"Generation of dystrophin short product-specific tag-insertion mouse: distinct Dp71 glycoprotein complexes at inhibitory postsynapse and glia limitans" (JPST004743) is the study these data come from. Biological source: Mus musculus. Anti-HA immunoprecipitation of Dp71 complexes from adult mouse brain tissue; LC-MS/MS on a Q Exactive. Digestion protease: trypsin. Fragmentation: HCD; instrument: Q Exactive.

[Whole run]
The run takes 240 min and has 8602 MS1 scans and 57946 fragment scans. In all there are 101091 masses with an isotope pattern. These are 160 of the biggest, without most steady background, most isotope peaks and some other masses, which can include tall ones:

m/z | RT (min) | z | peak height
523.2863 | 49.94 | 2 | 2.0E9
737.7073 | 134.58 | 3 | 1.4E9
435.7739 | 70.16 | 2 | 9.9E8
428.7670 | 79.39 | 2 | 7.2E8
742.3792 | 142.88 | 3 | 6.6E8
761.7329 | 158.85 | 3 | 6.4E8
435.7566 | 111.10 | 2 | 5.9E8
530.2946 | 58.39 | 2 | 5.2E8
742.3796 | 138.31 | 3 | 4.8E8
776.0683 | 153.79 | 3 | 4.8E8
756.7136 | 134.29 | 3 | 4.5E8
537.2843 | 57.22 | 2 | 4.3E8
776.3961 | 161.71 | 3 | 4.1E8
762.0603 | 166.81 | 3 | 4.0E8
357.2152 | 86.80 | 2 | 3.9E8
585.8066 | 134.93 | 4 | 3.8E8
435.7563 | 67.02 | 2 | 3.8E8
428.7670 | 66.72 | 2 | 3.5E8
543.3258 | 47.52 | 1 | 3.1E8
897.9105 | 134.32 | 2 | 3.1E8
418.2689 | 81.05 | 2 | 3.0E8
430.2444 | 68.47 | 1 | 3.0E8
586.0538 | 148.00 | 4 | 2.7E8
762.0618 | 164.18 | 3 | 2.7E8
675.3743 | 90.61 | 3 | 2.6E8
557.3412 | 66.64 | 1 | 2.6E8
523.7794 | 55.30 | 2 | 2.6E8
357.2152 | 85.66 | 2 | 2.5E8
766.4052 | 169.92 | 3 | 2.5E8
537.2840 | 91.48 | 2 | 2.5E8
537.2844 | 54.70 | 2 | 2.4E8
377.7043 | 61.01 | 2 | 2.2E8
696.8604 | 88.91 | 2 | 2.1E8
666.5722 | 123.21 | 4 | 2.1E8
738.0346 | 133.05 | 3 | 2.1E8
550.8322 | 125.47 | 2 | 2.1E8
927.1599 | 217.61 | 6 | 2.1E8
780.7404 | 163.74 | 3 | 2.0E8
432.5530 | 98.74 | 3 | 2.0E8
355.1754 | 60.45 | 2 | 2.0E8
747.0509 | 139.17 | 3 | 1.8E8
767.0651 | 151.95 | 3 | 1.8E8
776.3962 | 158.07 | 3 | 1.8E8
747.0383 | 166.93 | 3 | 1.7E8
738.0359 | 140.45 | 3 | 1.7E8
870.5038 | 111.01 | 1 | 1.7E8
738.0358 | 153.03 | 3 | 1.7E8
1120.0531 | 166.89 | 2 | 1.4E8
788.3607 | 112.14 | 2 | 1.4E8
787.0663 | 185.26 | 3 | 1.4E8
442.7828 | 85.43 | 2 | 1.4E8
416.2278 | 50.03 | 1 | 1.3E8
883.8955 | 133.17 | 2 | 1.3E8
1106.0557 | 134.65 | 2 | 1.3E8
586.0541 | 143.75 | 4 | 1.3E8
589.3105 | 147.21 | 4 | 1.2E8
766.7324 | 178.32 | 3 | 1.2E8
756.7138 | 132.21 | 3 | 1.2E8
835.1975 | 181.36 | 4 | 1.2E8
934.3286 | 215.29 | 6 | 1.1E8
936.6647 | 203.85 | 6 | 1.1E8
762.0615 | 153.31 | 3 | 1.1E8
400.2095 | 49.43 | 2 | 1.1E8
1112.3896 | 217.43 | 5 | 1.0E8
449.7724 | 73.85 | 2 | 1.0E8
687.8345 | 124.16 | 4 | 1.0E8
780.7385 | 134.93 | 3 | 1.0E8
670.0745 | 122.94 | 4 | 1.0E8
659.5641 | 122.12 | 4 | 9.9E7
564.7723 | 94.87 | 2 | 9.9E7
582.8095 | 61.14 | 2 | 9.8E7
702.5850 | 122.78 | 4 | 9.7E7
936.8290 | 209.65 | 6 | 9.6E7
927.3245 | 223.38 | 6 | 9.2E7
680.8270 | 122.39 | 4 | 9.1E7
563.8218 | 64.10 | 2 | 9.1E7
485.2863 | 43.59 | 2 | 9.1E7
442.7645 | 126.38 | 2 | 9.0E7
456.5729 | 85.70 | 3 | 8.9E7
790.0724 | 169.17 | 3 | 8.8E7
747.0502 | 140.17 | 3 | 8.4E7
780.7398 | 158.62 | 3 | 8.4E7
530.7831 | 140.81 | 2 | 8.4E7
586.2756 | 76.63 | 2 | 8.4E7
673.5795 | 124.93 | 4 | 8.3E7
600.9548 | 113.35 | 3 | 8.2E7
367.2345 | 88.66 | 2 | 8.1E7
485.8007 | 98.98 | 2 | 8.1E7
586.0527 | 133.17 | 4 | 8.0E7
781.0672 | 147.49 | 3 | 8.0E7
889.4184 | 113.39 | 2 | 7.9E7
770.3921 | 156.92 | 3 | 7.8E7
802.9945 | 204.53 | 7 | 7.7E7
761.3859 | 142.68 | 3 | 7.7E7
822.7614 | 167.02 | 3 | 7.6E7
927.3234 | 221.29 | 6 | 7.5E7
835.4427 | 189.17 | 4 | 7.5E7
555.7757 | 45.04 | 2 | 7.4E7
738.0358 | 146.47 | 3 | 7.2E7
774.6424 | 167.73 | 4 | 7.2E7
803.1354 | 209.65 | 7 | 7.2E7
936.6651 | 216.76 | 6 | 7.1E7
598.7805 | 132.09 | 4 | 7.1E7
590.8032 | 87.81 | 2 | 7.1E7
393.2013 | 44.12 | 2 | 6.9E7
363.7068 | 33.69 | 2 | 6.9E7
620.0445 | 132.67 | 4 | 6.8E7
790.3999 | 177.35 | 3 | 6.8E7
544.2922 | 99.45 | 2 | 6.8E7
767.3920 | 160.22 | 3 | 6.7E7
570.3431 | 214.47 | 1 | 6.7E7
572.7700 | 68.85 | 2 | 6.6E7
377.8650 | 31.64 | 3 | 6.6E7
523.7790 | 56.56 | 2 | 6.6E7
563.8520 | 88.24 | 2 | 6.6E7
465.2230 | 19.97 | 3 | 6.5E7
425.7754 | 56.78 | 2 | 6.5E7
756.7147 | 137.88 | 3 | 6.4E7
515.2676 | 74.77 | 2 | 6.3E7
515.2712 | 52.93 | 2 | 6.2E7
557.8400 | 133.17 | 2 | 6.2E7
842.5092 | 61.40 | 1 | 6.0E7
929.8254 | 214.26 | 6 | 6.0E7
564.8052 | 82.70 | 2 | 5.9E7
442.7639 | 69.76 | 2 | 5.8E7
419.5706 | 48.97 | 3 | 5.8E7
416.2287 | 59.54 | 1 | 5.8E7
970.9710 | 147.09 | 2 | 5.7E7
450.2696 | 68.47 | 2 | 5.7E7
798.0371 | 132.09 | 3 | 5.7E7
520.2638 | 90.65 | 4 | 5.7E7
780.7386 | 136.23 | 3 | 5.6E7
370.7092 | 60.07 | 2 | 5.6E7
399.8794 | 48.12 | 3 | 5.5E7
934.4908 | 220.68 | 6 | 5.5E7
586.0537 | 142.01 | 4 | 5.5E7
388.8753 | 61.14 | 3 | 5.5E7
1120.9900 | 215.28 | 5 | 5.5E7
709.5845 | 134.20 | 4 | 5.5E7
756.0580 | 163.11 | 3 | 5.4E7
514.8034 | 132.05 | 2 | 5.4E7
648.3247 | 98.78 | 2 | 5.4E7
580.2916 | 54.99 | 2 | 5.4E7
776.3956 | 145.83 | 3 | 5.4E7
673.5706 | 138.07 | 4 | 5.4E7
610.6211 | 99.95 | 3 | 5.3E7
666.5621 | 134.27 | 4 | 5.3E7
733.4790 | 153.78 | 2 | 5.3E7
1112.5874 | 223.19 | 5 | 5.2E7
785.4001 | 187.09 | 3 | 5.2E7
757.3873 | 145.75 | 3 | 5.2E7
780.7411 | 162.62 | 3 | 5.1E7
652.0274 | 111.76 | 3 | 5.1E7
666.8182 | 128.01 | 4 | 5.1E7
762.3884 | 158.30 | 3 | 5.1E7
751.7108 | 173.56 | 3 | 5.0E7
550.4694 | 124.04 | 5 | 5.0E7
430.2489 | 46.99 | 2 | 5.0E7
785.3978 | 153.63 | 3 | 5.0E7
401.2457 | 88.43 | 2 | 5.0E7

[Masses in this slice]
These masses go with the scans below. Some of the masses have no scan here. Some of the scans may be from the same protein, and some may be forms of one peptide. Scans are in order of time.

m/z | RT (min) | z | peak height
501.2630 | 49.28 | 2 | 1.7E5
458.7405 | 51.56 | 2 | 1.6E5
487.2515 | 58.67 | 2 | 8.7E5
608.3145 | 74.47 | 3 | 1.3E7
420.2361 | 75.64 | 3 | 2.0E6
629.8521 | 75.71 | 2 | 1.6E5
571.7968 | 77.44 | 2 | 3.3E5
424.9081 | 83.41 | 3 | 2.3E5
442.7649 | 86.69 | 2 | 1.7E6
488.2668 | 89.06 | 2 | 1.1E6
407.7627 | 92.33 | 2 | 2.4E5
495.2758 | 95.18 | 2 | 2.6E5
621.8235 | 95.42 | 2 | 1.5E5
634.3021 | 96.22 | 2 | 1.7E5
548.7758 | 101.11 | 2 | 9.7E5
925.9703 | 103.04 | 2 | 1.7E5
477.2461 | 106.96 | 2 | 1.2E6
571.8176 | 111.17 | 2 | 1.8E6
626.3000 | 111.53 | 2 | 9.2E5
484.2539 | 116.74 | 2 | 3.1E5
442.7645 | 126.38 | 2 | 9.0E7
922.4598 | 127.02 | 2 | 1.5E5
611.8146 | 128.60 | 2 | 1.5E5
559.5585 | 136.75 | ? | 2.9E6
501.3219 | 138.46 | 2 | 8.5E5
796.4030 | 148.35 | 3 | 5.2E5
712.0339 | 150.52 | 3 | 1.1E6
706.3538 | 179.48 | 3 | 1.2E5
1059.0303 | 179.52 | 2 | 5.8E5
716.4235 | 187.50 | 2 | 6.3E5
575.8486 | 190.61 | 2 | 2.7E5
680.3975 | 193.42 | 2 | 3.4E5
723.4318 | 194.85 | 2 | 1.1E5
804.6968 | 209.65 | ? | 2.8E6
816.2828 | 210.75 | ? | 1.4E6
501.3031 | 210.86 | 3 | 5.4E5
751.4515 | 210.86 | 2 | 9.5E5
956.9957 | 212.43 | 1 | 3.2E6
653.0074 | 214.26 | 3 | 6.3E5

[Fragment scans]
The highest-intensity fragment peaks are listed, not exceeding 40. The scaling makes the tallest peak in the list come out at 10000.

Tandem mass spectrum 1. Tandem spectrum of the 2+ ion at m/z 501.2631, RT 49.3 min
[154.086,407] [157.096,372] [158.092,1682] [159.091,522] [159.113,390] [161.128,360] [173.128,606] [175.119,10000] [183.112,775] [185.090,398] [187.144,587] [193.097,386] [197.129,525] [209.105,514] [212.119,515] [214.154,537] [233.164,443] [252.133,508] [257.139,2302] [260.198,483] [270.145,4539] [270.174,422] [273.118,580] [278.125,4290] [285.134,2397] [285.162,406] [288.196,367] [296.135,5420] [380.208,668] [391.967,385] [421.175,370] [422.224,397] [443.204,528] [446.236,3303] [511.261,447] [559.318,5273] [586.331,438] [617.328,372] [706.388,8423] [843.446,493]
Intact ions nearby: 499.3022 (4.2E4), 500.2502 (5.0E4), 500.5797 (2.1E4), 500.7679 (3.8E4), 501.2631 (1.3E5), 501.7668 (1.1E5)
Call: SAHFLGVDR [very high, 99%]
Ion assignments:
157.096	internal GV
158.092	y1-NH3+
175.119	y1+
209.105	internal AH
257.139	internal HF-CO
273.118	y2-NH3+
278.125	b3-H2O+
285.134	internal HF
296.135	b3+
422.224	y7++
443.204	b4+
446.236	y4+
559.318	y5+
706.388	y6+
843.446	y7+

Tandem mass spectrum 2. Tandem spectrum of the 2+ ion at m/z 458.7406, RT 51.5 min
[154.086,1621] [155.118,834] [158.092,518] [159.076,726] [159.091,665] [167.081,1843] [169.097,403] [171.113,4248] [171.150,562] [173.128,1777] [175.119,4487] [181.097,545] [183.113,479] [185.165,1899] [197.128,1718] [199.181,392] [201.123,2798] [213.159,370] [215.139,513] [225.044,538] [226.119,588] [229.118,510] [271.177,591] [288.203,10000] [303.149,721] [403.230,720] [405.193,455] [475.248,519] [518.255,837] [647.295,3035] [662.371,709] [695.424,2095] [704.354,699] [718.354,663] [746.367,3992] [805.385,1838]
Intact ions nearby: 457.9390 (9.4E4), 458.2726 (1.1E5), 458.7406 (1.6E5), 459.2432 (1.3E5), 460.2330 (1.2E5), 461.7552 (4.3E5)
Call: AVVEDDLR [very high, 99%]
Ion assignments:
158.092	y1-NH3+
171.113	b2+
175.119	y1+
201.123	internal VE-CO
229.118	internal VE
271.177	y2-NH3+
288.203	y2+
403.230	y3+
518.255	y4+
647.295	y5+
746.367	y6+

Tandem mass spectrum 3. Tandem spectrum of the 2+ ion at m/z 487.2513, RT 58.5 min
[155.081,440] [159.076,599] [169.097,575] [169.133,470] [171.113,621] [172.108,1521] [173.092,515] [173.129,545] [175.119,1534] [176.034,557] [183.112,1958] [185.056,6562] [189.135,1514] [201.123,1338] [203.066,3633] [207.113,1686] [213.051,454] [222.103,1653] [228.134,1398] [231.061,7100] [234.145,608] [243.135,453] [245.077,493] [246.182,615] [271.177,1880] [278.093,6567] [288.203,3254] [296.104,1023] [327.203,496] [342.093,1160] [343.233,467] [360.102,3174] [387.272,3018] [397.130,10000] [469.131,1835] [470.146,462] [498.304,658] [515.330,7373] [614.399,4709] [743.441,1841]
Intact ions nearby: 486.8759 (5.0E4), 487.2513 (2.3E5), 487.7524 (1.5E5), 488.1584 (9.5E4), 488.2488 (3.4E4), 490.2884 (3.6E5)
Call: DDEVQVVR(me) [high, 90%]
Ion assignments:
172.108	y1-NH3+
189.135	y1+
203.066	a2+
213.051	b2-H2O+
228.134	internal VQ
231.061	b2+
245.077	internal DE
271.177	y2-NH3+
288.203	y2+
327.203	internal VQV
342.093	b3-H2O+
360.102	b3+
387.272	y3+
498.304	y4-NH3+
515.330	y4+
614.399	y5+
743.441	y6+

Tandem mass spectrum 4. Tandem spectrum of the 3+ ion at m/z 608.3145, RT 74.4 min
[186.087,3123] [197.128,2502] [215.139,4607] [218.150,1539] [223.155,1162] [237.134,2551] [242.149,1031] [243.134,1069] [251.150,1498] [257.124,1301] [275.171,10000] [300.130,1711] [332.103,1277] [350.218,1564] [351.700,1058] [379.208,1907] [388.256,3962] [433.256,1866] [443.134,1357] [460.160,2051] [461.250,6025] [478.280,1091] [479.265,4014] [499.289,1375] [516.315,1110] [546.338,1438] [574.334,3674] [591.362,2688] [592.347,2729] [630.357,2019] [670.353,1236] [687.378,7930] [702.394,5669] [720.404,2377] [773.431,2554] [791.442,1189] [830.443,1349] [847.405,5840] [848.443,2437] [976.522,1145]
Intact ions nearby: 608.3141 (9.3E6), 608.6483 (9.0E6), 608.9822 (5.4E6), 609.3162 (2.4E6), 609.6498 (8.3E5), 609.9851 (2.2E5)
Call: EIVHIQAGQC(cam)GNQIGAK [low, 50%] / EIVHLQAGQC(cam)GNQIGAK [low, 50%]
Ion assignments for the leading candidate:
186.087	internal GQ
215.139	a2+
218.150	y2+
223.155	internal HI-CO
237.134	internal VH
242.149	internal IQ
243.134	b2+
251.150	internal HI
257.124	internal QAG
275.171	y3+
300.130	internal GNQ
332.103	internal C(cam)GN
350.218	internal IVH
351.700	b6-H2O++
379.208	internal HIQ
388.256	y4+
460.160	internal QC(cam)GN
461.250	b4-H2O+
478.280	internal VHIQ
479.265	b4+
499.289	y5-NH3+
516.315	y5+
574.334	b5-H2O+
592.347	b5+
630.357	y6+
670.353	y7-NH3+
687.378	y7+
702.394	b6-H2O+
720.404	b6+
773.431	b7-H2O+
791.442	b7+
847.405	y8+
976.522	b9+

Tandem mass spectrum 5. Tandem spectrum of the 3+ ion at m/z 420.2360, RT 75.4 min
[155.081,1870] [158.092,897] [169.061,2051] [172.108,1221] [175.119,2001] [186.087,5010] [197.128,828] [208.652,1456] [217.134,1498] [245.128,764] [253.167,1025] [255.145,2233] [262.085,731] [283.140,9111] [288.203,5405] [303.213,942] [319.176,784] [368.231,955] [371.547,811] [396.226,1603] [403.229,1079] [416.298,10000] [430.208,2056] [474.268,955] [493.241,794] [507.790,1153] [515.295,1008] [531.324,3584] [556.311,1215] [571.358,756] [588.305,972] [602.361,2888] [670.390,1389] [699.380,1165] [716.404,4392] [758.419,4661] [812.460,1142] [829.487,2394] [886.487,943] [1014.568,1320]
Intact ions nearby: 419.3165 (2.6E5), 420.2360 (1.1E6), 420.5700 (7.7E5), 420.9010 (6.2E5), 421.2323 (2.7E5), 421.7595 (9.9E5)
Call: FPGQLNADLRK [very high, 99%]
Ion assignments:
155.081	internal PG
158.092	internal GQ-CO
186.087	internal GQ
208.652	y3++
217.134	a2+
245.128	b2+
283.140	internal PGQ
303.213	y2+
396.226	internal PGQL
416.298	y3+
430.208	b4+
507.790	y9++
531.324	y4+
556.311	y10++
602.361	y5+
699.380	y6-NH3+
716.404	y6+
812.460	y7-NH3+
829.487	y7+
1014.568	y9+

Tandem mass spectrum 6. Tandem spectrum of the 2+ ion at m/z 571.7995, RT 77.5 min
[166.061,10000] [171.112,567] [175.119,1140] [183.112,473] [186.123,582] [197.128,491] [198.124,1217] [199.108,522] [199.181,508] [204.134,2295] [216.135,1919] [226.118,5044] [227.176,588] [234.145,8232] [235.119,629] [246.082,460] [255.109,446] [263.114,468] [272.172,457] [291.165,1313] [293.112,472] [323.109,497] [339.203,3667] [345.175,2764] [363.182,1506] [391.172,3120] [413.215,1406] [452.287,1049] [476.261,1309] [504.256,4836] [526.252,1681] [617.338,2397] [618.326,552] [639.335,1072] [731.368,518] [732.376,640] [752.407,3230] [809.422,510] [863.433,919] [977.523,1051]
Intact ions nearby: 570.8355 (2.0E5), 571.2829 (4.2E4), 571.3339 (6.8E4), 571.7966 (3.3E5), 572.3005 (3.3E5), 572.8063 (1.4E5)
Call: (fo)-HPQLLYESK [high, 90%]
Ion assignments:
166.061	b1+
198.124	internal PQ-CO
199.181	internal LL-CO
216.135	y2-H2O+
226.118	internal PQ
227.176	internal LL
234.145	y2+
235.119	a2+
263.114	b2+
293.112	internal YE
339.203	internal PQL
345.175	y3-H2O+
363.182	y3+
391.172	b3+
452.287	internal PQLL
476.261	a4+
504.256	b4+
526.252	y4+
617.338	b5+
639.335	y5+
752.407	y6+
977.523	y8+

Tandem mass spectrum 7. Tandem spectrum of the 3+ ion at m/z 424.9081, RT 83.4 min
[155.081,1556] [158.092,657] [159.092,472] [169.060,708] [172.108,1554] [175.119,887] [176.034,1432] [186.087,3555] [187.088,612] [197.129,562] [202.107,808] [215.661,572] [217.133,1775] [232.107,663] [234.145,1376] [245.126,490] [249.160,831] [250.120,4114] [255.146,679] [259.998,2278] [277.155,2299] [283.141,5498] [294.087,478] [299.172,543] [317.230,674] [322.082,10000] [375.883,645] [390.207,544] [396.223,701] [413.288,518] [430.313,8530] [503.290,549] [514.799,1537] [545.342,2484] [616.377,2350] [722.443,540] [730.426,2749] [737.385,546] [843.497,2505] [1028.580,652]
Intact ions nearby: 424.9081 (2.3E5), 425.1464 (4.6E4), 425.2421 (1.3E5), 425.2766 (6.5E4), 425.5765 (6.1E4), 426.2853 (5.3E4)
Against scan 5, the neutral mass is about 14.02 Da heavier. Recurring here: scan 5's b2+. Shifted by that mass, divided by the ion's charge: that scan's y2+ to 317.230, y3+ to 430.313, y3++ to 215.661, y4+ to 545.342, y5+ to 616.377.
Call: FPGQLNADLR(me)K [high, 90%]
Ion assignments:
215.661	y3++
217.133	a2+
245.126	b2+
283.141	internal PGQ
299.172	internal GQL
317.230	y2+
375.883	y10+++
396.223	internal PGQL
413.288	y3-NH3+
430.313	y3+
514.799	y9++
545.342	y4+
616.377	y5+
730.426	y6+
843.497	y7+
1028.580	y9+

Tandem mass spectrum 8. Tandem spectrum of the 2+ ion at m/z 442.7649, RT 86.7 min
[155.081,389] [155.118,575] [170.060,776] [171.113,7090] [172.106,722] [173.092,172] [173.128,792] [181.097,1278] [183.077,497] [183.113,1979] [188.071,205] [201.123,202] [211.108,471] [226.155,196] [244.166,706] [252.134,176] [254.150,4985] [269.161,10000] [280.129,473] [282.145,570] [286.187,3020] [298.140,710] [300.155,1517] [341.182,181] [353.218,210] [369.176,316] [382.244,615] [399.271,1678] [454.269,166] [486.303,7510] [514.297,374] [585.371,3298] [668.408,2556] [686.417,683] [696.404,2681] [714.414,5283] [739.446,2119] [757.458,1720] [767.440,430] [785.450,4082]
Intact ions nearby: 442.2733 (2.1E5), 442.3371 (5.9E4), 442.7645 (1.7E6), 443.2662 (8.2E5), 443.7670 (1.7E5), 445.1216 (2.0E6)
Call: AVEVSLPR(me) [low, 45%] / AVVESLPR(me) [very low, 30%]
Ion assignments for the leading candidate:
171.113	b2+
172.106	y1-NH3+
173.128	internal SL-CO
183.113	internal SL-H2O
201.123	internal SL
269.161	y2-NH3+
282.145	b3-H2O+
286.187	y2+
300.155	b3+
382.244	y3-NH3+
399.271	y3+
486.303	y4+
585.371	y5+
714.414	y6+

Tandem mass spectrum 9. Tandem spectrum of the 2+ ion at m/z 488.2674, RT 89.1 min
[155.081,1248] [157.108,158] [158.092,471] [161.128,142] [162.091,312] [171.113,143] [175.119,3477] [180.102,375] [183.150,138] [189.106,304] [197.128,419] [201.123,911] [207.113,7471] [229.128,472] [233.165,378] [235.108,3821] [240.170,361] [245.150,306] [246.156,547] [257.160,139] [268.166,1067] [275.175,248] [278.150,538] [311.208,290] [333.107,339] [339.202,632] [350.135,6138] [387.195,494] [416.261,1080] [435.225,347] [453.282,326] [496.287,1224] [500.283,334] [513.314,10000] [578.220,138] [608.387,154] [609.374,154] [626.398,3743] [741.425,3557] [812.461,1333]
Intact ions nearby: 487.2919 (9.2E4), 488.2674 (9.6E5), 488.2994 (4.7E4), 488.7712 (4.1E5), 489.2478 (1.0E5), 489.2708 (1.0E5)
Call: YADLPGIAR [very high, 99%]
Ion assignments:
155.081	internal PG
157.108	y1-H2O+
158.092	y1-NH3+
171.113	internal GI
175.119	y1+
207.113	a2+
229.128	y2-NH3+
235.108	b2+
246.156	y2+
257.160	y5++
268.166	internal LPG
339.202	internal PGIA
350.135	b3+
416.261	y4+
496.287	y5-NH3+
513.314	y5+
609.374	y6-NH3+
626.398	y6+
741.425	y7+
812.461	y8+

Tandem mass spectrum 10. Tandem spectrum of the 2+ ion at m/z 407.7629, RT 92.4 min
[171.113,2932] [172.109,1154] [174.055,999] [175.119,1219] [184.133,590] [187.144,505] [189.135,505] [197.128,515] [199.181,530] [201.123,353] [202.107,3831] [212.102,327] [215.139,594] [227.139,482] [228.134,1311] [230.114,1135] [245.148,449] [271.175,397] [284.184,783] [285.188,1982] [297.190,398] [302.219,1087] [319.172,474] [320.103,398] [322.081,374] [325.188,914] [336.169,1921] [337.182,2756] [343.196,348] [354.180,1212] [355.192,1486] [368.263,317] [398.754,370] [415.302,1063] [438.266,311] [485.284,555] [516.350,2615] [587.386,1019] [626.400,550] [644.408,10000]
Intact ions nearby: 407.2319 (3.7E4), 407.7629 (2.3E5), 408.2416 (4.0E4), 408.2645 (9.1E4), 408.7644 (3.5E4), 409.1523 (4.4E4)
Call: GLGATLLR(me) [high, 90%]
Ion assignments:
171.113	b2+
172.109	y1-NH3+
187.144	internal TL-CO
189.135	y1+
197.128	internal TL-H2O
212.102	internal GAT-H2O
215.139	internal TL
228.134	b3+
230.114	internal GAT
302.219	y2+
343.196	internal LGAT
398.754	prec-H2O++
415.302	y3+
516.350	y4+
587.386	y5+
626.400	y6-H2O+
644.408	y6+

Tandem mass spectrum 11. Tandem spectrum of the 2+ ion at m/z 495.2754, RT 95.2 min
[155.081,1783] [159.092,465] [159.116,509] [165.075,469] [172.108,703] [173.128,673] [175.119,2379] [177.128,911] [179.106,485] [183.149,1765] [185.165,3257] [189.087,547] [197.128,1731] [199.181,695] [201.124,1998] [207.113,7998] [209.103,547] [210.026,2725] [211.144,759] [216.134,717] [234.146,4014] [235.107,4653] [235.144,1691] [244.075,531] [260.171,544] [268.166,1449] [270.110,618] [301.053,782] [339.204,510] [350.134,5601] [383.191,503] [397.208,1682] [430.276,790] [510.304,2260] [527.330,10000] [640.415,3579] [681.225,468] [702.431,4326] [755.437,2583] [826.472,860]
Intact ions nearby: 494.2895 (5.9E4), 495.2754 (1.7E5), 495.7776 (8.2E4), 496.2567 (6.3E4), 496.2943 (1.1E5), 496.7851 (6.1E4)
Against scan 9, this peptide measures about 14.02 Da heavier. Shared peaks include scan 9's b2+ and b3+. Shifted by that mass: that scan's y2+ to 260.171, y4+ to 430.276, y5+ to 527.330, y6+ to 640.415, y7+ to 755.437.
Call: YADLPGIAR(me) [moderate, 80%]
Ion assignments:
155.081	internal PG
172.108	y1-NH3+
183.149	internal LP-CO
207.113	a2+
211.144	internal LP
235.107	b2+
260.171	y2+
268.166	internal LPG
339.204	internal PGIA
350.134	b3+
383.191	internal DLPG
397.208	internal ADLP
430.276	y4+
510.304	y5-NH3+
527.330	y5+
640.415	y6+
755.437	y7+
826.472	y8+

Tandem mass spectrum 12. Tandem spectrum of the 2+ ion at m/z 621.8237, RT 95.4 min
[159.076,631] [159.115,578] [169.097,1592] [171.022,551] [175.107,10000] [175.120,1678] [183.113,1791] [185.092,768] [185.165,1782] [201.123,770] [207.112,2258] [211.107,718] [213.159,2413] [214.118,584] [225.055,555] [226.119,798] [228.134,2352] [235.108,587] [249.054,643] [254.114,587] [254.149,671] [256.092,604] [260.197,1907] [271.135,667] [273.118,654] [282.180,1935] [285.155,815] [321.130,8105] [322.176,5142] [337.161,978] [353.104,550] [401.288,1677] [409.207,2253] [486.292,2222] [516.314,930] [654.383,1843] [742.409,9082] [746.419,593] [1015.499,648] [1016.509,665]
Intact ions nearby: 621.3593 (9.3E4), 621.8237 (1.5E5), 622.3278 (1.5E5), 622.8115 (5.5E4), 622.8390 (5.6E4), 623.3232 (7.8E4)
Call: LNGTDPED(me)VIR [low, 45%] / LNGTDPEDVIR(me) [very low, 15%]
Ion assignments for the leading candidate:
175.120	y1+
211.107	b2-NH3+
228.134	b2+
273.118	internal NGT
285.155	b3+
516.314	y4+
742.409	y6+
1015.499	y9+
1016.509	y9+ isotope

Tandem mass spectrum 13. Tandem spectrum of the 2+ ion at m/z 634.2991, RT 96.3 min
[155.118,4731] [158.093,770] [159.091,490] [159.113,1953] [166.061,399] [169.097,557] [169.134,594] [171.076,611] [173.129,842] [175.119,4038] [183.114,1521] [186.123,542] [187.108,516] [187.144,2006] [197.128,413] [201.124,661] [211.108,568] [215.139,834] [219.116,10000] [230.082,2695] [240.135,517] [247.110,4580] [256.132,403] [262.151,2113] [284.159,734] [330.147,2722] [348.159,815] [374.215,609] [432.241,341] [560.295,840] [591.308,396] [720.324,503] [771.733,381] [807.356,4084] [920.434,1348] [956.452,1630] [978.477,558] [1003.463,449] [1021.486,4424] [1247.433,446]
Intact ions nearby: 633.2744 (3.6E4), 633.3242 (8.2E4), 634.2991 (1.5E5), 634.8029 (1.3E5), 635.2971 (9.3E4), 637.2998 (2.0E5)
Call: M(ox)VTISC(cam)WAGAR [very high, 99%]
Ion assignments:
158.093	y1-NH3+
159.091	imm(W)
173.129	internal VT-CO
175.119	y1+
183.114	b2-CH4SO+
187.144	internal TI-CO
197.128	internal TI-H2O
201.124	internal VT
215.139	internal TI
219.116	a2+
247.110	b2+
284.159	b3-CH4SO+
330.147	b3-H2O+
348.159	b3+
374.215	y4+
560.295	y5+
720.324	y6+
807.356	y7+
920.434	y8+
1021.486	y9+

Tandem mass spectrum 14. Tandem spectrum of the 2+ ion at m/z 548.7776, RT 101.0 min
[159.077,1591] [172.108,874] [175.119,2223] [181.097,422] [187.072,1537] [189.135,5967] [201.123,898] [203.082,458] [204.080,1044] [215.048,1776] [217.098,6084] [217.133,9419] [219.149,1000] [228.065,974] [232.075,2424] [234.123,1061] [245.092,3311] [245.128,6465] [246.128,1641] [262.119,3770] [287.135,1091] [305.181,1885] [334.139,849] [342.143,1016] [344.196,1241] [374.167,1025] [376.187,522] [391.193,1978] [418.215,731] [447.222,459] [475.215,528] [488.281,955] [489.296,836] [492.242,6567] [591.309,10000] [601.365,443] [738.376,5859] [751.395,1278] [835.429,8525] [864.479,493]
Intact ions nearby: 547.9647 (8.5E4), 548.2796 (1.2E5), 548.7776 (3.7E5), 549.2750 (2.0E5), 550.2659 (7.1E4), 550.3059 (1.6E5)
Call: FNPFVTSDR(me) [low, 50%] / FNPFVTSD(me)R [low, 40%]
Ion assignments for the leading candidate:
172.108	y1-NH3+
189.135	y1+
201.123	internal VT
217.133	internal PF-CO
234.123	a2+
245.092	b2-NH3+
245.128	internal PF
262.119	b2+
287.135	y2-NH3+
342.143	b3-NH3+
344.196	internal PFV
374.167	y3-NH3+
391.193	y3+
418.215	y7++
475.215	y4-NH3+
492.242	y4+
591.309	y5+
738.376	y6+
835.429	y7+

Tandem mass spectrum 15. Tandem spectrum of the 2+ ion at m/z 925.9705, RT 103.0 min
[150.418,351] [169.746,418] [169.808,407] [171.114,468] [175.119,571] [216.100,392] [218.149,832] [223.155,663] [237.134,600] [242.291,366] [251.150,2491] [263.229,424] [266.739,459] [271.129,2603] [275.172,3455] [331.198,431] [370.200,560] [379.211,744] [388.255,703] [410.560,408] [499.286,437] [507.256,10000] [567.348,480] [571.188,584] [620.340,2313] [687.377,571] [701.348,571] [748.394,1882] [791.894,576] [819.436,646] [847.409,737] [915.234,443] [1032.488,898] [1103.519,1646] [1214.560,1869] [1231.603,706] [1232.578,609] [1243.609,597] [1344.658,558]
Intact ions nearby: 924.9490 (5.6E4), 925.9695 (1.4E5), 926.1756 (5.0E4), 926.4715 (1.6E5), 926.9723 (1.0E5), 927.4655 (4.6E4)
Call: (fo)-EIVHIQAGQC(cam)GNQIGAK [low, 45%] / (fo)-EIVHLQAGQC(cam)GNQIGAK [low, 45%]
Ion assignments for the leading candidate:
171.114	internal IG
218.149	y2+
223.155	internal HI-CO
237.134	internal VH
251.150	internal HI
271.129	b2+
275.172	y3+
370.200	b3+
379.211	internal HIQ
388.255	y4+
499.286	y5-NH3+
507.256	b4+
620.340	b5+
687.377	y7+
748.394	b6+
819.436	b7+
847.409	y8+
1032.488	y10+
1103.519	y11+
1214.560	y12-NH3+
1344.658	y13+

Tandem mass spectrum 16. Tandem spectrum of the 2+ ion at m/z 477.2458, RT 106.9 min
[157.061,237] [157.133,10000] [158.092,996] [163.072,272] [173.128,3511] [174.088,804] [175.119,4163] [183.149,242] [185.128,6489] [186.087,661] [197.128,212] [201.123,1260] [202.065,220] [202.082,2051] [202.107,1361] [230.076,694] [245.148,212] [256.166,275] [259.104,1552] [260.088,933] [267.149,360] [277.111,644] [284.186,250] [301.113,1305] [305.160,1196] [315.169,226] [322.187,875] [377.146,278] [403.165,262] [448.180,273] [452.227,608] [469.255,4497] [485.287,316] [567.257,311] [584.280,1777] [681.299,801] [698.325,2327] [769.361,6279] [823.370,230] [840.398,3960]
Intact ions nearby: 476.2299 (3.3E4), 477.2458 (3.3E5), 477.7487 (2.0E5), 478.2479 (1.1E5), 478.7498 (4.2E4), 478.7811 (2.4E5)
Call: LAANDFFR [very high, 99%]
Ion assignments:
157.133	a2+
158.092	y1-NH3+
175.119	y1+
185.128	b2+
186.087	internal AN
202.082	internal ND-CO
230.076	internal ND
256.166	b3+
301.113	internal AND
305.160	y2-NH3+
322.187	y2+
377.146	internal NDF
448.180	internal ANDF
452.227	y3-NH3+
469.255	y3+
567.257	y4-NH3+
584.280	y4+
681.299	y5-NH3+
698.325	y5+
769.361	y6+
823.370	y7-NH3+
840.398	y7+

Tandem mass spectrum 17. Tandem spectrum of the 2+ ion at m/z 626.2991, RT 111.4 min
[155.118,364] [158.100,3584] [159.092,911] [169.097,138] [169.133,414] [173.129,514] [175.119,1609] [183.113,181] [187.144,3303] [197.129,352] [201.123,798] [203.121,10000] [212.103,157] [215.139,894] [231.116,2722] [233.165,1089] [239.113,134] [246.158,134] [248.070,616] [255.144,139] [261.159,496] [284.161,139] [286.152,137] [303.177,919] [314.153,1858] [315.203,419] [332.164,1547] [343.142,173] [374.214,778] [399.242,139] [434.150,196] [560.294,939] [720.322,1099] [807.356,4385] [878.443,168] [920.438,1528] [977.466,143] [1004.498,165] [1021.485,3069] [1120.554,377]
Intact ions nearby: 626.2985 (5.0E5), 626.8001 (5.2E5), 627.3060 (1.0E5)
Compared with scan 13, this peptide measures about 16.00 Da lighter. Recurring here: that scan's y1+, y4+, y5+, y6+, y7+, y8+ and y9+. Shifted by that mass: that scan's b2+ to 231.116, b3+ to 332.164.
Call: MVTISC(cam)WAGAR [high, 90%]
Ion assignments:
159.092	imm(W)
173.129	internal VT-CO
175.119	y1+
183.113	internal VT-H2O
187.144	internal TI-CO
197.129	internal TI-H2O
201.123	internal VT
203.121	a2+
215.139	internal TI
231.116	b2+
246.158	y2+
248.070	internal SC(cam)
286.152	y3-NH3+
303.177	y3+
314.153	b3-H2O+
332.164	b3+
374.214	y4+
434.150	internal SC(cam)W
560.294	y5+
720.322	y6+
807.356	y7+
920.438	y8+
1021.485	y9+
1120.554	y10+

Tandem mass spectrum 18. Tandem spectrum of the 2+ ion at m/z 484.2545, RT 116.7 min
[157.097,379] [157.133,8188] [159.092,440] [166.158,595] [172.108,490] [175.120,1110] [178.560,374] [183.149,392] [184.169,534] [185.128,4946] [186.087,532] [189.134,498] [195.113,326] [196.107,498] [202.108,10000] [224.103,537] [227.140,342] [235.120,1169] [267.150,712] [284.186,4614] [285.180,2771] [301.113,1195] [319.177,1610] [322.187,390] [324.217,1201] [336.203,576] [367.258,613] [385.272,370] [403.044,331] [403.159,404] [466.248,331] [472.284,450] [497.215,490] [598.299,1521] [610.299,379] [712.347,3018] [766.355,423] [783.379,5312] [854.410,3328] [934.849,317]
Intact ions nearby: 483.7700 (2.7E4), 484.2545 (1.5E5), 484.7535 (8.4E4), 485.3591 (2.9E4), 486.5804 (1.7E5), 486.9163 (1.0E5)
Call: unassigned

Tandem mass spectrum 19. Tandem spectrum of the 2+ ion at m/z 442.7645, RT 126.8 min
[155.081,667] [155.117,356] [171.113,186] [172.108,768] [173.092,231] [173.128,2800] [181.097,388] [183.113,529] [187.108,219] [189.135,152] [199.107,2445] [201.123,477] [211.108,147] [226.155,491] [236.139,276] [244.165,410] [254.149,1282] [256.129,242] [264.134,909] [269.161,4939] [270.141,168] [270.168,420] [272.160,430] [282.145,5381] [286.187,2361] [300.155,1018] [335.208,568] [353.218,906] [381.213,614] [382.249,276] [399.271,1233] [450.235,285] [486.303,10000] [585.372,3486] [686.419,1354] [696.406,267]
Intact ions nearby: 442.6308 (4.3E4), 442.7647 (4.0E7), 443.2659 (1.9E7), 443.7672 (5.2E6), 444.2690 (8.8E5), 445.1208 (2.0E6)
Call: AVEVSLPR(me) [low, 55%] / AVVESLPR(me) [very low, 20%]
Ion assignments for the leading candidate:
171.113	b2+
172.108	y1-NH3+
173.128	internal SL-CO
183.113	internal SL-H2O
187.108	internal VS
189.135	y1+
201.123	internal SL
269.161	y2-NH3+
272.160	a3+
282.145	b3-H2O+
286.187	y2+
300.155	b3+
381.213	b4-H2O+
382.249	y3-NH3+
399.271	y3+
486.303	y4+
585.372	y5+

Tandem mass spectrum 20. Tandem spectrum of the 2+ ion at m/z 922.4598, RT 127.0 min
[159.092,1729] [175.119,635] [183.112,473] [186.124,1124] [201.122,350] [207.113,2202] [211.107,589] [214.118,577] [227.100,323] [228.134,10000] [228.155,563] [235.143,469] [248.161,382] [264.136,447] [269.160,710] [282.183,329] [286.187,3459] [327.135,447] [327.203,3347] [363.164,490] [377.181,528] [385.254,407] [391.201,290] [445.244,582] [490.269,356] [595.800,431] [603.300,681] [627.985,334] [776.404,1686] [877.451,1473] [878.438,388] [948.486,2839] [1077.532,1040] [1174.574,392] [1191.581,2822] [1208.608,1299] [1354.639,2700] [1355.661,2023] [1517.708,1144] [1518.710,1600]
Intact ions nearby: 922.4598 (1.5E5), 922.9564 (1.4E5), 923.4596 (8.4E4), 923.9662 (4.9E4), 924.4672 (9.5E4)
Call: INVYYNEATGGNYVPR(me) [low, 60%]
Ion assignments:
186.124	internal NV-CO
211.107	b2-NH3+
214.118	internal NV
228.134	b2+
269.160	y2-NH3+
286.187	y2+
327.135	internal YY
327.203	b3+
377.181	internal NVY
385.254	y3+
490.269	b4+
776.404	y7+
877.451	y8+
948.486	y9+
1077.532	y10+
1191.581	y11+
1354.639	y12+
1517.708	y13+
1518.710	y13+ isotope

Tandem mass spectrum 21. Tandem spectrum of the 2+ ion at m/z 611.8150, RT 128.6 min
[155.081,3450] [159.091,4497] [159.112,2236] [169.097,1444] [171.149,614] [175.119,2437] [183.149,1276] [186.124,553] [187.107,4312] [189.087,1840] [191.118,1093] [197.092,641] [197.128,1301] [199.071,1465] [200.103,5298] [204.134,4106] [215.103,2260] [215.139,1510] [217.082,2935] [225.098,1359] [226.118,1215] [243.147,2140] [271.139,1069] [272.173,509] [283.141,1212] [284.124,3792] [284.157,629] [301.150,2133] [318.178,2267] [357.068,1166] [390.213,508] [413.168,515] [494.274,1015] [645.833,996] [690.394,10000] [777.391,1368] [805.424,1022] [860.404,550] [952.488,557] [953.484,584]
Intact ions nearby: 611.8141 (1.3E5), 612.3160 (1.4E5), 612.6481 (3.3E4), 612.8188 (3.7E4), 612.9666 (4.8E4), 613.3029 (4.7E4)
Call: unassigned

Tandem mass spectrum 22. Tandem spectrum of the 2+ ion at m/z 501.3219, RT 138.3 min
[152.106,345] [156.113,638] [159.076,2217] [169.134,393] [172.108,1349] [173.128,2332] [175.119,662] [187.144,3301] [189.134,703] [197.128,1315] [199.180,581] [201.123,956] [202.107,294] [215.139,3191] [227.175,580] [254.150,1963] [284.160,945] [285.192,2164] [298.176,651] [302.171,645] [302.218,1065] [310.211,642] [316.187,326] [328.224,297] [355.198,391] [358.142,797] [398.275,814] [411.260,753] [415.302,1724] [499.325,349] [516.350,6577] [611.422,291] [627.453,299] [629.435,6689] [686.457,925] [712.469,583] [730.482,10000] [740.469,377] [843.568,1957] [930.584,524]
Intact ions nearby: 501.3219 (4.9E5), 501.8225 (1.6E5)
Call: ASLTLTLLR(me) [high, 90%]
Ion assignments:
159.076	b2+
172.108	y1-NH3+
173.128	internal SL-CO
187.144	internal LT-CO
189.134	y1+
197.128	internal LT-H2O
199.180	internal LL-CO
201.123	internal SL
215.139	internal LT
227.175	internal LL
254.150	b3-H2O+
284.160	internal SLT-H2O
285.192	y2-NH3+
298.176	internal TLT-H2O
302.171	internal SLT
302.218	y2+
310.211	internal LTL-H2O
316.187	internal TLT
328.224	internal LTL
355.198	b4-H2O+
398.275	y3-NH3+
415.302	y3+
499.325	y4-NH3+
516.350	y4+
611.422	y5-H2O+
629.435	y5+
712.469	y6-H2O+
730.482	y6+
843.568	y7+

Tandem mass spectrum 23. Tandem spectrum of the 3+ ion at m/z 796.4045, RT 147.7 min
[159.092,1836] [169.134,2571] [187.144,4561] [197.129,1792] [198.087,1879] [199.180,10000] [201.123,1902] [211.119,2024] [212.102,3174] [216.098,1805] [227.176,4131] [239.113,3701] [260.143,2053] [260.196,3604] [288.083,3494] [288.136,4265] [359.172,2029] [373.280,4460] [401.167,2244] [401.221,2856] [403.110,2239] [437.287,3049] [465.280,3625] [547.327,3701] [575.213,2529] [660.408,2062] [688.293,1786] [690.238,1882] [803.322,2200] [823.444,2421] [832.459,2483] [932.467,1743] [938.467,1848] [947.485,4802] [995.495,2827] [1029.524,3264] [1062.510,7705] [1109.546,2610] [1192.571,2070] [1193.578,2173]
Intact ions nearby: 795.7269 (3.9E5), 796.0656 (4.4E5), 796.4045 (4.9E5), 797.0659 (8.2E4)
Call: AQQGWLVVGTVGC(cam)PGPEISQSSK at M+2 [low, 50%] / LITSQDEKNTFATDTVNFTNK [very low, 10%]
Ion assignments for the leading candidate:
159.092	imm(W)
932.467	y9+
1029.524	y10+

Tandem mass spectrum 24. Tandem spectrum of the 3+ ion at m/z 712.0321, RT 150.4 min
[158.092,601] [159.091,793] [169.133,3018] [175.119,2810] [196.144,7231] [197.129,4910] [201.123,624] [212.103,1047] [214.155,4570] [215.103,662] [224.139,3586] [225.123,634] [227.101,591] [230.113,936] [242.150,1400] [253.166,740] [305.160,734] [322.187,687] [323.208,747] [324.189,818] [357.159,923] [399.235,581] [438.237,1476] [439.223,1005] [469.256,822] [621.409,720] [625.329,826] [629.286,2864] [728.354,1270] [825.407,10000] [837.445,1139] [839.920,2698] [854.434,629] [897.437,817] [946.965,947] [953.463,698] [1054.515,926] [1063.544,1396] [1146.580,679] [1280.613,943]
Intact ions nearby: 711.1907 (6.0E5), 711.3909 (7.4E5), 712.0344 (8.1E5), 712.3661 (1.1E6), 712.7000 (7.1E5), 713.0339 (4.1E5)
Call: QLVDIREPETQPVC(cam)FFR [very high, 99%]
Ion assignments:
158.092	y1-NH3+
169.133	internal PV-CO
175.119	y1+
197.129	internal PV
212.103	internal TQ-H2O
214.155	a2+
215.103	internal VD
224.139	b2-H2O+
225.123	b2-NH3+
227.101	internal EP
230.113	internal TQ
242.150	b2+
305.160	y2-NH3+
322.187	y2+
323.208	b3-H2O+
324.189	b3-NH3+
357.159	internal PVC(cam)
399.235	internal IRE
438.237	b4-H2O+
439.223	b4-NH3+
469.256	y3+
629.286	y4+
728.354	y5+
825.407	y6+
837.445	b7-NH3+
839.920	y13++
897.437	y14++
946.965	y15++
953.463	y7+
1054.515	y8+
1063.544	b9-NH3+
1280.613	y10+

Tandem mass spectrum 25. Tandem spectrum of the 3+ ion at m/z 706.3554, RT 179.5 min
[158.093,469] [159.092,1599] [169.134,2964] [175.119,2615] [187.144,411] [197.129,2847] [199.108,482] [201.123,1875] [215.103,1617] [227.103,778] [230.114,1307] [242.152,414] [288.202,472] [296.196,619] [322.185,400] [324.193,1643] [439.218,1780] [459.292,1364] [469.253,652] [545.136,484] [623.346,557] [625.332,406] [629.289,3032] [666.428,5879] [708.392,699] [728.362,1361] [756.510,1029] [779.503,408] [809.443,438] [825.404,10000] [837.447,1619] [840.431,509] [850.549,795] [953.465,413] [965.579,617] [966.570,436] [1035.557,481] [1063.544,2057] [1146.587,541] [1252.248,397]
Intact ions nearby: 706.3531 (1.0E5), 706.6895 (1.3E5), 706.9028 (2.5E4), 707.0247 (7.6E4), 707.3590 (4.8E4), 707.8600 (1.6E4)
Compared with scan 24, this peptide measures about 17.03 Da lighter. Shared peaks include scan 24's y1+, y2+, y3+, y4+, y5+, y6+ and y7+.
Call: (pyro)-QLVDIREPETQPVC(cam)FFR [very high, 99%]
Ion assignments:
158.093	y1-NH3+
175.119	y1+
197.129	a2+
199.108	internal EP-CO
215.103	internal VD
227.103	internal EP
230.114	internal TQ
296.196	a3+
322.185	y2+
324.193	b3+
439.218	b4+
469.253	y3+
629.289	y4+
708.392	b6+
728.362	y5+
825.404	y6+
837.447	b7+
953.465	y7+
1063.544	b9+
1146.587	b10-H2O+

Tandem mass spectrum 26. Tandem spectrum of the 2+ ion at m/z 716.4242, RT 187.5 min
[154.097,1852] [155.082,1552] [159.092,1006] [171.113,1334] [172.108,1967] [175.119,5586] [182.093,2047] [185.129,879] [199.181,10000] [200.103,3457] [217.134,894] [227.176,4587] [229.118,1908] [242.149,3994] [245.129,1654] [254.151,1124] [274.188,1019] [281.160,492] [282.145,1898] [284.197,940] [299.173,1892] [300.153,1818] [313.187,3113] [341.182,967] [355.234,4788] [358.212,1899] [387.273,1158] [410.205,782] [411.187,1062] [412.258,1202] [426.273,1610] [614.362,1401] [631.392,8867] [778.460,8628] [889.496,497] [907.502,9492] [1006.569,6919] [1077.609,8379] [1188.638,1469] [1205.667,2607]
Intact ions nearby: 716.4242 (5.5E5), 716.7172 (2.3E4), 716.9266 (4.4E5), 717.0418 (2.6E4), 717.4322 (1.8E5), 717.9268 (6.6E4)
Call: ILQAVEFPFLVR [very high, 99%]
Ion assignments:
171.113	internal AV
172.108	internal QA-CO
175.119	y1+
199.181	a2+
200.103	internal QA
217.134	internal FP-CO
227.176	b2+
229.118	internal VE
242.149	internal LQ
245.129	internal FP
274.188	y2+
282.145	internal AVE-H2O
299.173	internal QAV
300.153	internal AVE
313.187	internal LQA
355.234	b3+
358.212	internal PFL
387.273	y3+
412.258	internal LQAV
426.273	b4+
614.362	y5-NH3+
631.392	y5+
778.460	y6+
889.496	y7-H2O+
907.502	y7+
1006.569	y8+
1077.609	y9+
1188.638	y10-NH3+
1205.667	y10+

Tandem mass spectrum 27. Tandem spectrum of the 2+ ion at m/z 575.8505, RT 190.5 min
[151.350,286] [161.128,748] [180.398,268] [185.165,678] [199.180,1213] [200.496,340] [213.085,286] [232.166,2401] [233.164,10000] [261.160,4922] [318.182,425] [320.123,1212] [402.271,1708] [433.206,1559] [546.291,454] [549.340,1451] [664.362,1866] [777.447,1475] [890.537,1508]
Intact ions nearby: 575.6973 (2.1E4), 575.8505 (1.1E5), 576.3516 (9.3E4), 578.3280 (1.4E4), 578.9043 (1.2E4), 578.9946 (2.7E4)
Call: none found

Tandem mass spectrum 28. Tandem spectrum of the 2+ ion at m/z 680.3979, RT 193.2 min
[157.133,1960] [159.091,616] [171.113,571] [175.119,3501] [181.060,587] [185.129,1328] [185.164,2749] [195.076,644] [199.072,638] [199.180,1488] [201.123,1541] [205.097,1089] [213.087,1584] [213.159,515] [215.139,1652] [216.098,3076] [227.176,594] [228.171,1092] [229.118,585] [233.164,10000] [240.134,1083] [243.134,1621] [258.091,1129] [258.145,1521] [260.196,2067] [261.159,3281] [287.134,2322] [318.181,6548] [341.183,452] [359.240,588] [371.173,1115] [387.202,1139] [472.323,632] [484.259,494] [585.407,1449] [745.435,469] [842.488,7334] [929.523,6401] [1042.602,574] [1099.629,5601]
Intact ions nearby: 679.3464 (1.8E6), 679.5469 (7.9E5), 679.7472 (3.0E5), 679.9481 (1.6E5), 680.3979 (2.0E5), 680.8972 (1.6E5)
Call: LFGLSPC(cam)LLALR [very high, 99%]
Ion assignments:
157.133	internal LA-CO
171.113	internal GL
175.119	y1+
185.129	internal LA
199.180	internal LL-CO
201.123	internal LS
205.097	internal FG
227.176	internal LL
233.164	a2+
240.134	internal GLS-H2O
258.091	internal PC(cam)
258.145	internal GLS
261.159	b2+
318.181	b3+
359.240	y3+
371.173	internal PC(cam)L
387.202	internal C(cam)LL
472.323	y4+
484.259	internal PC(cam)LL
585.407	y5+
745.435	y6+
842.488	y7+
929.523	y8+
1042.602	y9+
1099.629	y10+

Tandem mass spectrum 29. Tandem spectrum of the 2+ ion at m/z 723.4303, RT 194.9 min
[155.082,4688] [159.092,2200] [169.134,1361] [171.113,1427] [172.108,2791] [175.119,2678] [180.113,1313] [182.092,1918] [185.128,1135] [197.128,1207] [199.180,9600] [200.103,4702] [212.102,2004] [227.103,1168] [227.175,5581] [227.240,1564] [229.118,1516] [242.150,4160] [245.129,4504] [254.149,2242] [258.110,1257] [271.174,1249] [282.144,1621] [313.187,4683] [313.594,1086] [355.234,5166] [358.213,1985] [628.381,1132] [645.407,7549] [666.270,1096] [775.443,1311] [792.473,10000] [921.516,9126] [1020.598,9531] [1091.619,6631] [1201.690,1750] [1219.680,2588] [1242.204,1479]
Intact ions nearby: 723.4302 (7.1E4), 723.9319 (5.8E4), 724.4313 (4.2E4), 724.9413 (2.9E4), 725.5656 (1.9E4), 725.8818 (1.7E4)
Call: ILQAVEFPFLVR(me) [low, 45%]
Ion assignments:
171.113	internal AV
172.108	y1-NH3+
199.180	a2+
200.103	internal QA
227.175	b2+
229.118	internal VE
242.150	internal LQ
245.129	internal FP
271.174	y2-NH3+
313.187	internal LQA
355.234	b3+
358.213	internal PFL
628.381	y5-NH3+
645.407	y5+
775.443	y6-NH3+
792.473	y6+
921.516	y7+
1020.598	y8+
1091.619	y9+
1219.680	y10+

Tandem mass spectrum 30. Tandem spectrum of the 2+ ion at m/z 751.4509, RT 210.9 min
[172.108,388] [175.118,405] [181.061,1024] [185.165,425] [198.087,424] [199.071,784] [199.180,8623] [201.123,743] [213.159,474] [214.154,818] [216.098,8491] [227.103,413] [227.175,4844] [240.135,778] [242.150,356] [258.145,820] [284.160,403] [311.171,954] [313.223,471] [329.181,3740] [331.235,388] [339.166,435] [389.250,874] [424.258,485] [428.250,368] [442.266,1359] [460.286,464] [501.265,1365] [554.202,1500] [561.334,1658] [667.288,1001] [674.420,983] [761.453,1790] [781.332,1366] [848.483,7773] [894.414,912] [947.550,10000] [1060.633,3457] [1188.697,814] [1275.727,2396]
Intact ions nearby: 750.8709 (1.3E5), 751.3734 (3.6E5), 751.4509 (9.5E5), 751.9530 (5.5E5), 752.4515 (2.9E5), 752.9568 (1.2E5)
Call: LISQIVSSITASLR(me) [low, 55%]
Ion assignments:
172.108	y1-NH3+
185.165	internal IV-CO
198.087	internal SQ-H2O
199.180	a2+
201.123	internal IS
213.159	internal IV
214.154	internal QI-CO
216.098	internal SQ
227.175	b2+
242.150	internal QI
311.171	internal ISQ-H2O
329.181	internal ISQ
389.250	y3+
424.258	b4-H2O+
428.250	internal SQIV
442.266	b4+
460.286	y4+
561.334	y5+
674.420	y6+
761.453	y7+
848.483	y8+
947.550	y9+
1060.633	y10+
1188.697	y11+
1275.727	y12+

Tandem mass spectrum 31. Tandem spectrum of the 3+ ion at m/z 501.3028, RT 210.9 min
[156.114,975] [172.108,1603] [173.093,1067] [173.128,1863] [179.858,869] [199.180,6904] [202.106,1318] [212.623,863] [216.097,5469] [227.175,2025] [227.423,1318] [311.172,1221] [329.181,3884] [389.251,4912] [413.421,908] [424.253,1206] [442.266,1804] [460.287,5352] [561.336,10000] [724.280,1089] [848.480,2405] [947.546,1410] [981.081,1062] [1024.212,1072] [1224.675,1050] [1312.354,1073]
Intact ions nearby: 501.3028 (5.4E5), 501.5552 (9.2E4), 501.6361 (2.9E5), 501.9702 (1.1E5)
Call: LISQIVSSITASLR(me) [high, 90%]
Ion assignments:
172.108	y1-NH3+
173.093	internal TA
199.180	a2+
216.097	internal SQ
227.175	b2+
311.172	internal ISQ-H2O
329.181	internal ISQ
389.251	y3+
424.253	b4-H2O+
442.266	b4+
460.287	y4+
561.336	y5+
848.480	y8+
947.546	y9+

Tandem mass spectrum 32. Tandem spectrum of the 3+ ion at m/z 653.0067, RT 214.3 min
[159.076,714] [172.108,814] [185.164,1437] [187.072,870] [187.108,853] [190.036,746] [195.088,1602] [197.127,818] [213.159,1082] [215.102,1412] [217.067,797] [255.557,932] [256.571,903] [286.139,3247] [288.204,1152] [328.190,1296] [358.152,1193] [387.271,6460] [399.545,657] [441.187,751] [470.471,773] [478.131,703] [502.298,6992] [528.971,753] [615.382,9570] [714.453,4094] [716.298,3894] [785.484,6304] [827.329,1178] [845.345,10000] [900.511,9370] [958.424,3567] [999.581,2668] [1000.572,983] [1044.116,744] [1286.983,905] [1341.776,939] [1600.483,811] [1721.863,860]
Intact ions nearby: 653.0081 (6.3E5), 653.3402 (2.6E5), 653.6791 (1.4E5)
Call: GHYTEGAELVDAVLDVVR(me) [high, 90%]
Ion assignments:
159.076	internal EG-CO
172.108	y1-NH3+
185.164	internal LV-CO
187.072	internal EG
187.108	internal VD-CO
195.088	b2+
213.159	internal LV
215.102	internal VD
286.139	internal VDA
288.204	y2+
358.152	b3+
387.271	y3+
441.187	b4-H2O+
502.298	y4+
615.382	y5+
714.453	y6+
716.298	b7+
785.484	y7+
827.329	b8-H2O+
845.345	b8+
900.511	y8+
958.424	b9+
999.581	y9+

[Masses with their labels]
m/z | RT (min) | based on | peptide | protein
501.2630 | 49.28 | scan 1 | SAHFLGVDR | Mrm1
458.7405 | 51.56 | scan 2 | AVVEDDLR | Agap3
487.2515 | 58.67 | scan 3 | DDEVQVVR(me) | Rpl26
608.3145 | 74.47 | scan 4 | EIVHIQAGQC(cam)GNQIGAK (I or L uncertain) | Tubb4a (or a close relative)
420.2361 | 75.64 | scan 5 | FPGQLNADLRK | Tubb4a (or a close relative)
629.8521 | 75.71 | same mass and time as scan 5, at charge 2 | FPGQLNADLRK | Tubb4a (or a close relative)
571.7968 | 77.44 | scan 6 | (fo)-HPQLLYESK | Csnk1a1
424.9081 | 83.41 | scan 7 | FPGQLNADLR(me)K | Tubb4a (or a close relative)
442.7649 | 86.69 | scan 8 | AVEVSLPR(me) (only a guess) | -
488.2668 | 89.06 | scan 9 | YADLPGIAR | Dctn2
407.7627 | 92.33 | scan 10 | GLGATLLR(me) | Slc25a22 (or a close relative)
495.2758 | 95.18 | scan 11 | YADLPGIAR(me) (uncertain) | Dctn2, if the peptide is right
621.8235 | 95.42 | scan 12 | LNGTDPED(me)VIR (only a guess) | Myl12b (or a close relative), if the peptide is right
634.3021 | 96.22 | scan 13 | M(ox)VTISC(cam)WAGAR | Icam5
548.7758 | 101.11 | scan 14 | FNPFVTSDR(me) (site uncertain) | Rpl26
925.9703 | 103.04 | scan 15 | (fo)-EIVHIQAGQC(cam)GNQIGAK (I or L uncertain) | Tubb4a (or a close relative)
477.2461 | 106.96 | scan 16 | LAANDFFR | Slc25a22
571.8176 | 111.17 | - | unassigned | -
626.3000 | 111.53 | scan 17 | MVTISC(cam)WAGAR | Icam5
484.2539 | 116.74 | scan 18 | unassigned | -
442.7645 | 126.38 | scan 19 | AVEVSLPR(me) (uncertain) | -
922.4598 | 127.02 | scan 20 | INVYYNEATGGNYVPR(me) (uncertain) | Tubb4a, if the peptide is right
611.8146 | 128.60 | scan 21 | unassigned | -
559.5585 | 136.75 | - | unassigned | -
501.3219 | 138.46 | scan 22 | ASLTLTLLR(me) | Icam5
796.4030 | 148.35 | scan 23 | AQQGWLVVGTVGC(cam)PGPEISQSSK at M+2 (uncertain) | Mrm1, if the peptide is right
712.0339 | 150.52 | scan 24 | QLVDIREPETQPVC(cam)FFR | Icam5
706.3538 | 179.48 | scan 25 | (pyro)-QLVDIREPETQPVC(cam)FFR | Icam5
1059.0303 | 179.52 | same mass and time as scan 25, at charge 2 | (pyro)-QLVDIREPETQPVC(cam)FFR | Icam5
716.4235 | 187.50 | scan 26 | ILQAVEFPFLVR | Prkacb
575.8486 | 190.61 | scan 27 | unassigned | -
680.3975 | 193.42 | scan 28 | LFGLSPC(cam)LLALR | Mrm1
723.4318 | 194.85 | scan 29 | ILQAVEFPFLVR(me) (only a guess) | Prkacb, if the peptide is right
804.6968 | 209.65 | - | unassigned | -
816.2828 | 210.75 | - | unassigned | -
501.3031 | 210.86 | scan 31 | LISQIVSSITASLR(me) | Tuba1b (or a close relative)
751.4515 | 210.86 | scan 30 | LISQIVSSITASLR(me) (uncertain) | Tuba1b (or a close relative), if the peptide is right
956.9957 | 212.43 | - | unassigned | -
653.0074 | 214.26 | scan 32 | GHYTEGAELVDAVLDVVR(me) | Tubb4a

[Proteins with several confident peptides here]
- Scans 1 and 28: 2 peptides of rRNA methyltransferase 1, mitochondrial (Mrm1, Q99J25). These scans cover residues 50-61 and 163-171 of its 320 residues. Scan 23 may belong here too.
- Scans 3 and 14: 2 peptides of Large ribosomal subunit protein uL24 (Rpl26, P61255). These scans cover residues 3-11 and 52-59 of its 145 residues.
- Scans 4, 5, 7, 15 and 32: 3 peptides of Tubulin beta-4A chain (Tubb4a, Q9D6F9). These scans cover residues 3-19, 104-121 and 242-252 of its 444 residues. 2 of the peptides could also come from a close relative. Scan 20 may belong here too.
- Scans 10 and 16: 2 peptides of Mitochondrial glutamate carrier 1 (Slc25a22, Q9D6M3). These scans cover residues 84-91 and 189-196 of its 323 residues. 1 of the peptides could also come from a close relative.
- Scans 13, 17, 22, 24 and 25: 3 peptides of Intercellular adhesion molecule 5 (Icam5, Q60625). These scans cover residues 86-102, 151-159 and 339-349 of its 917 residues.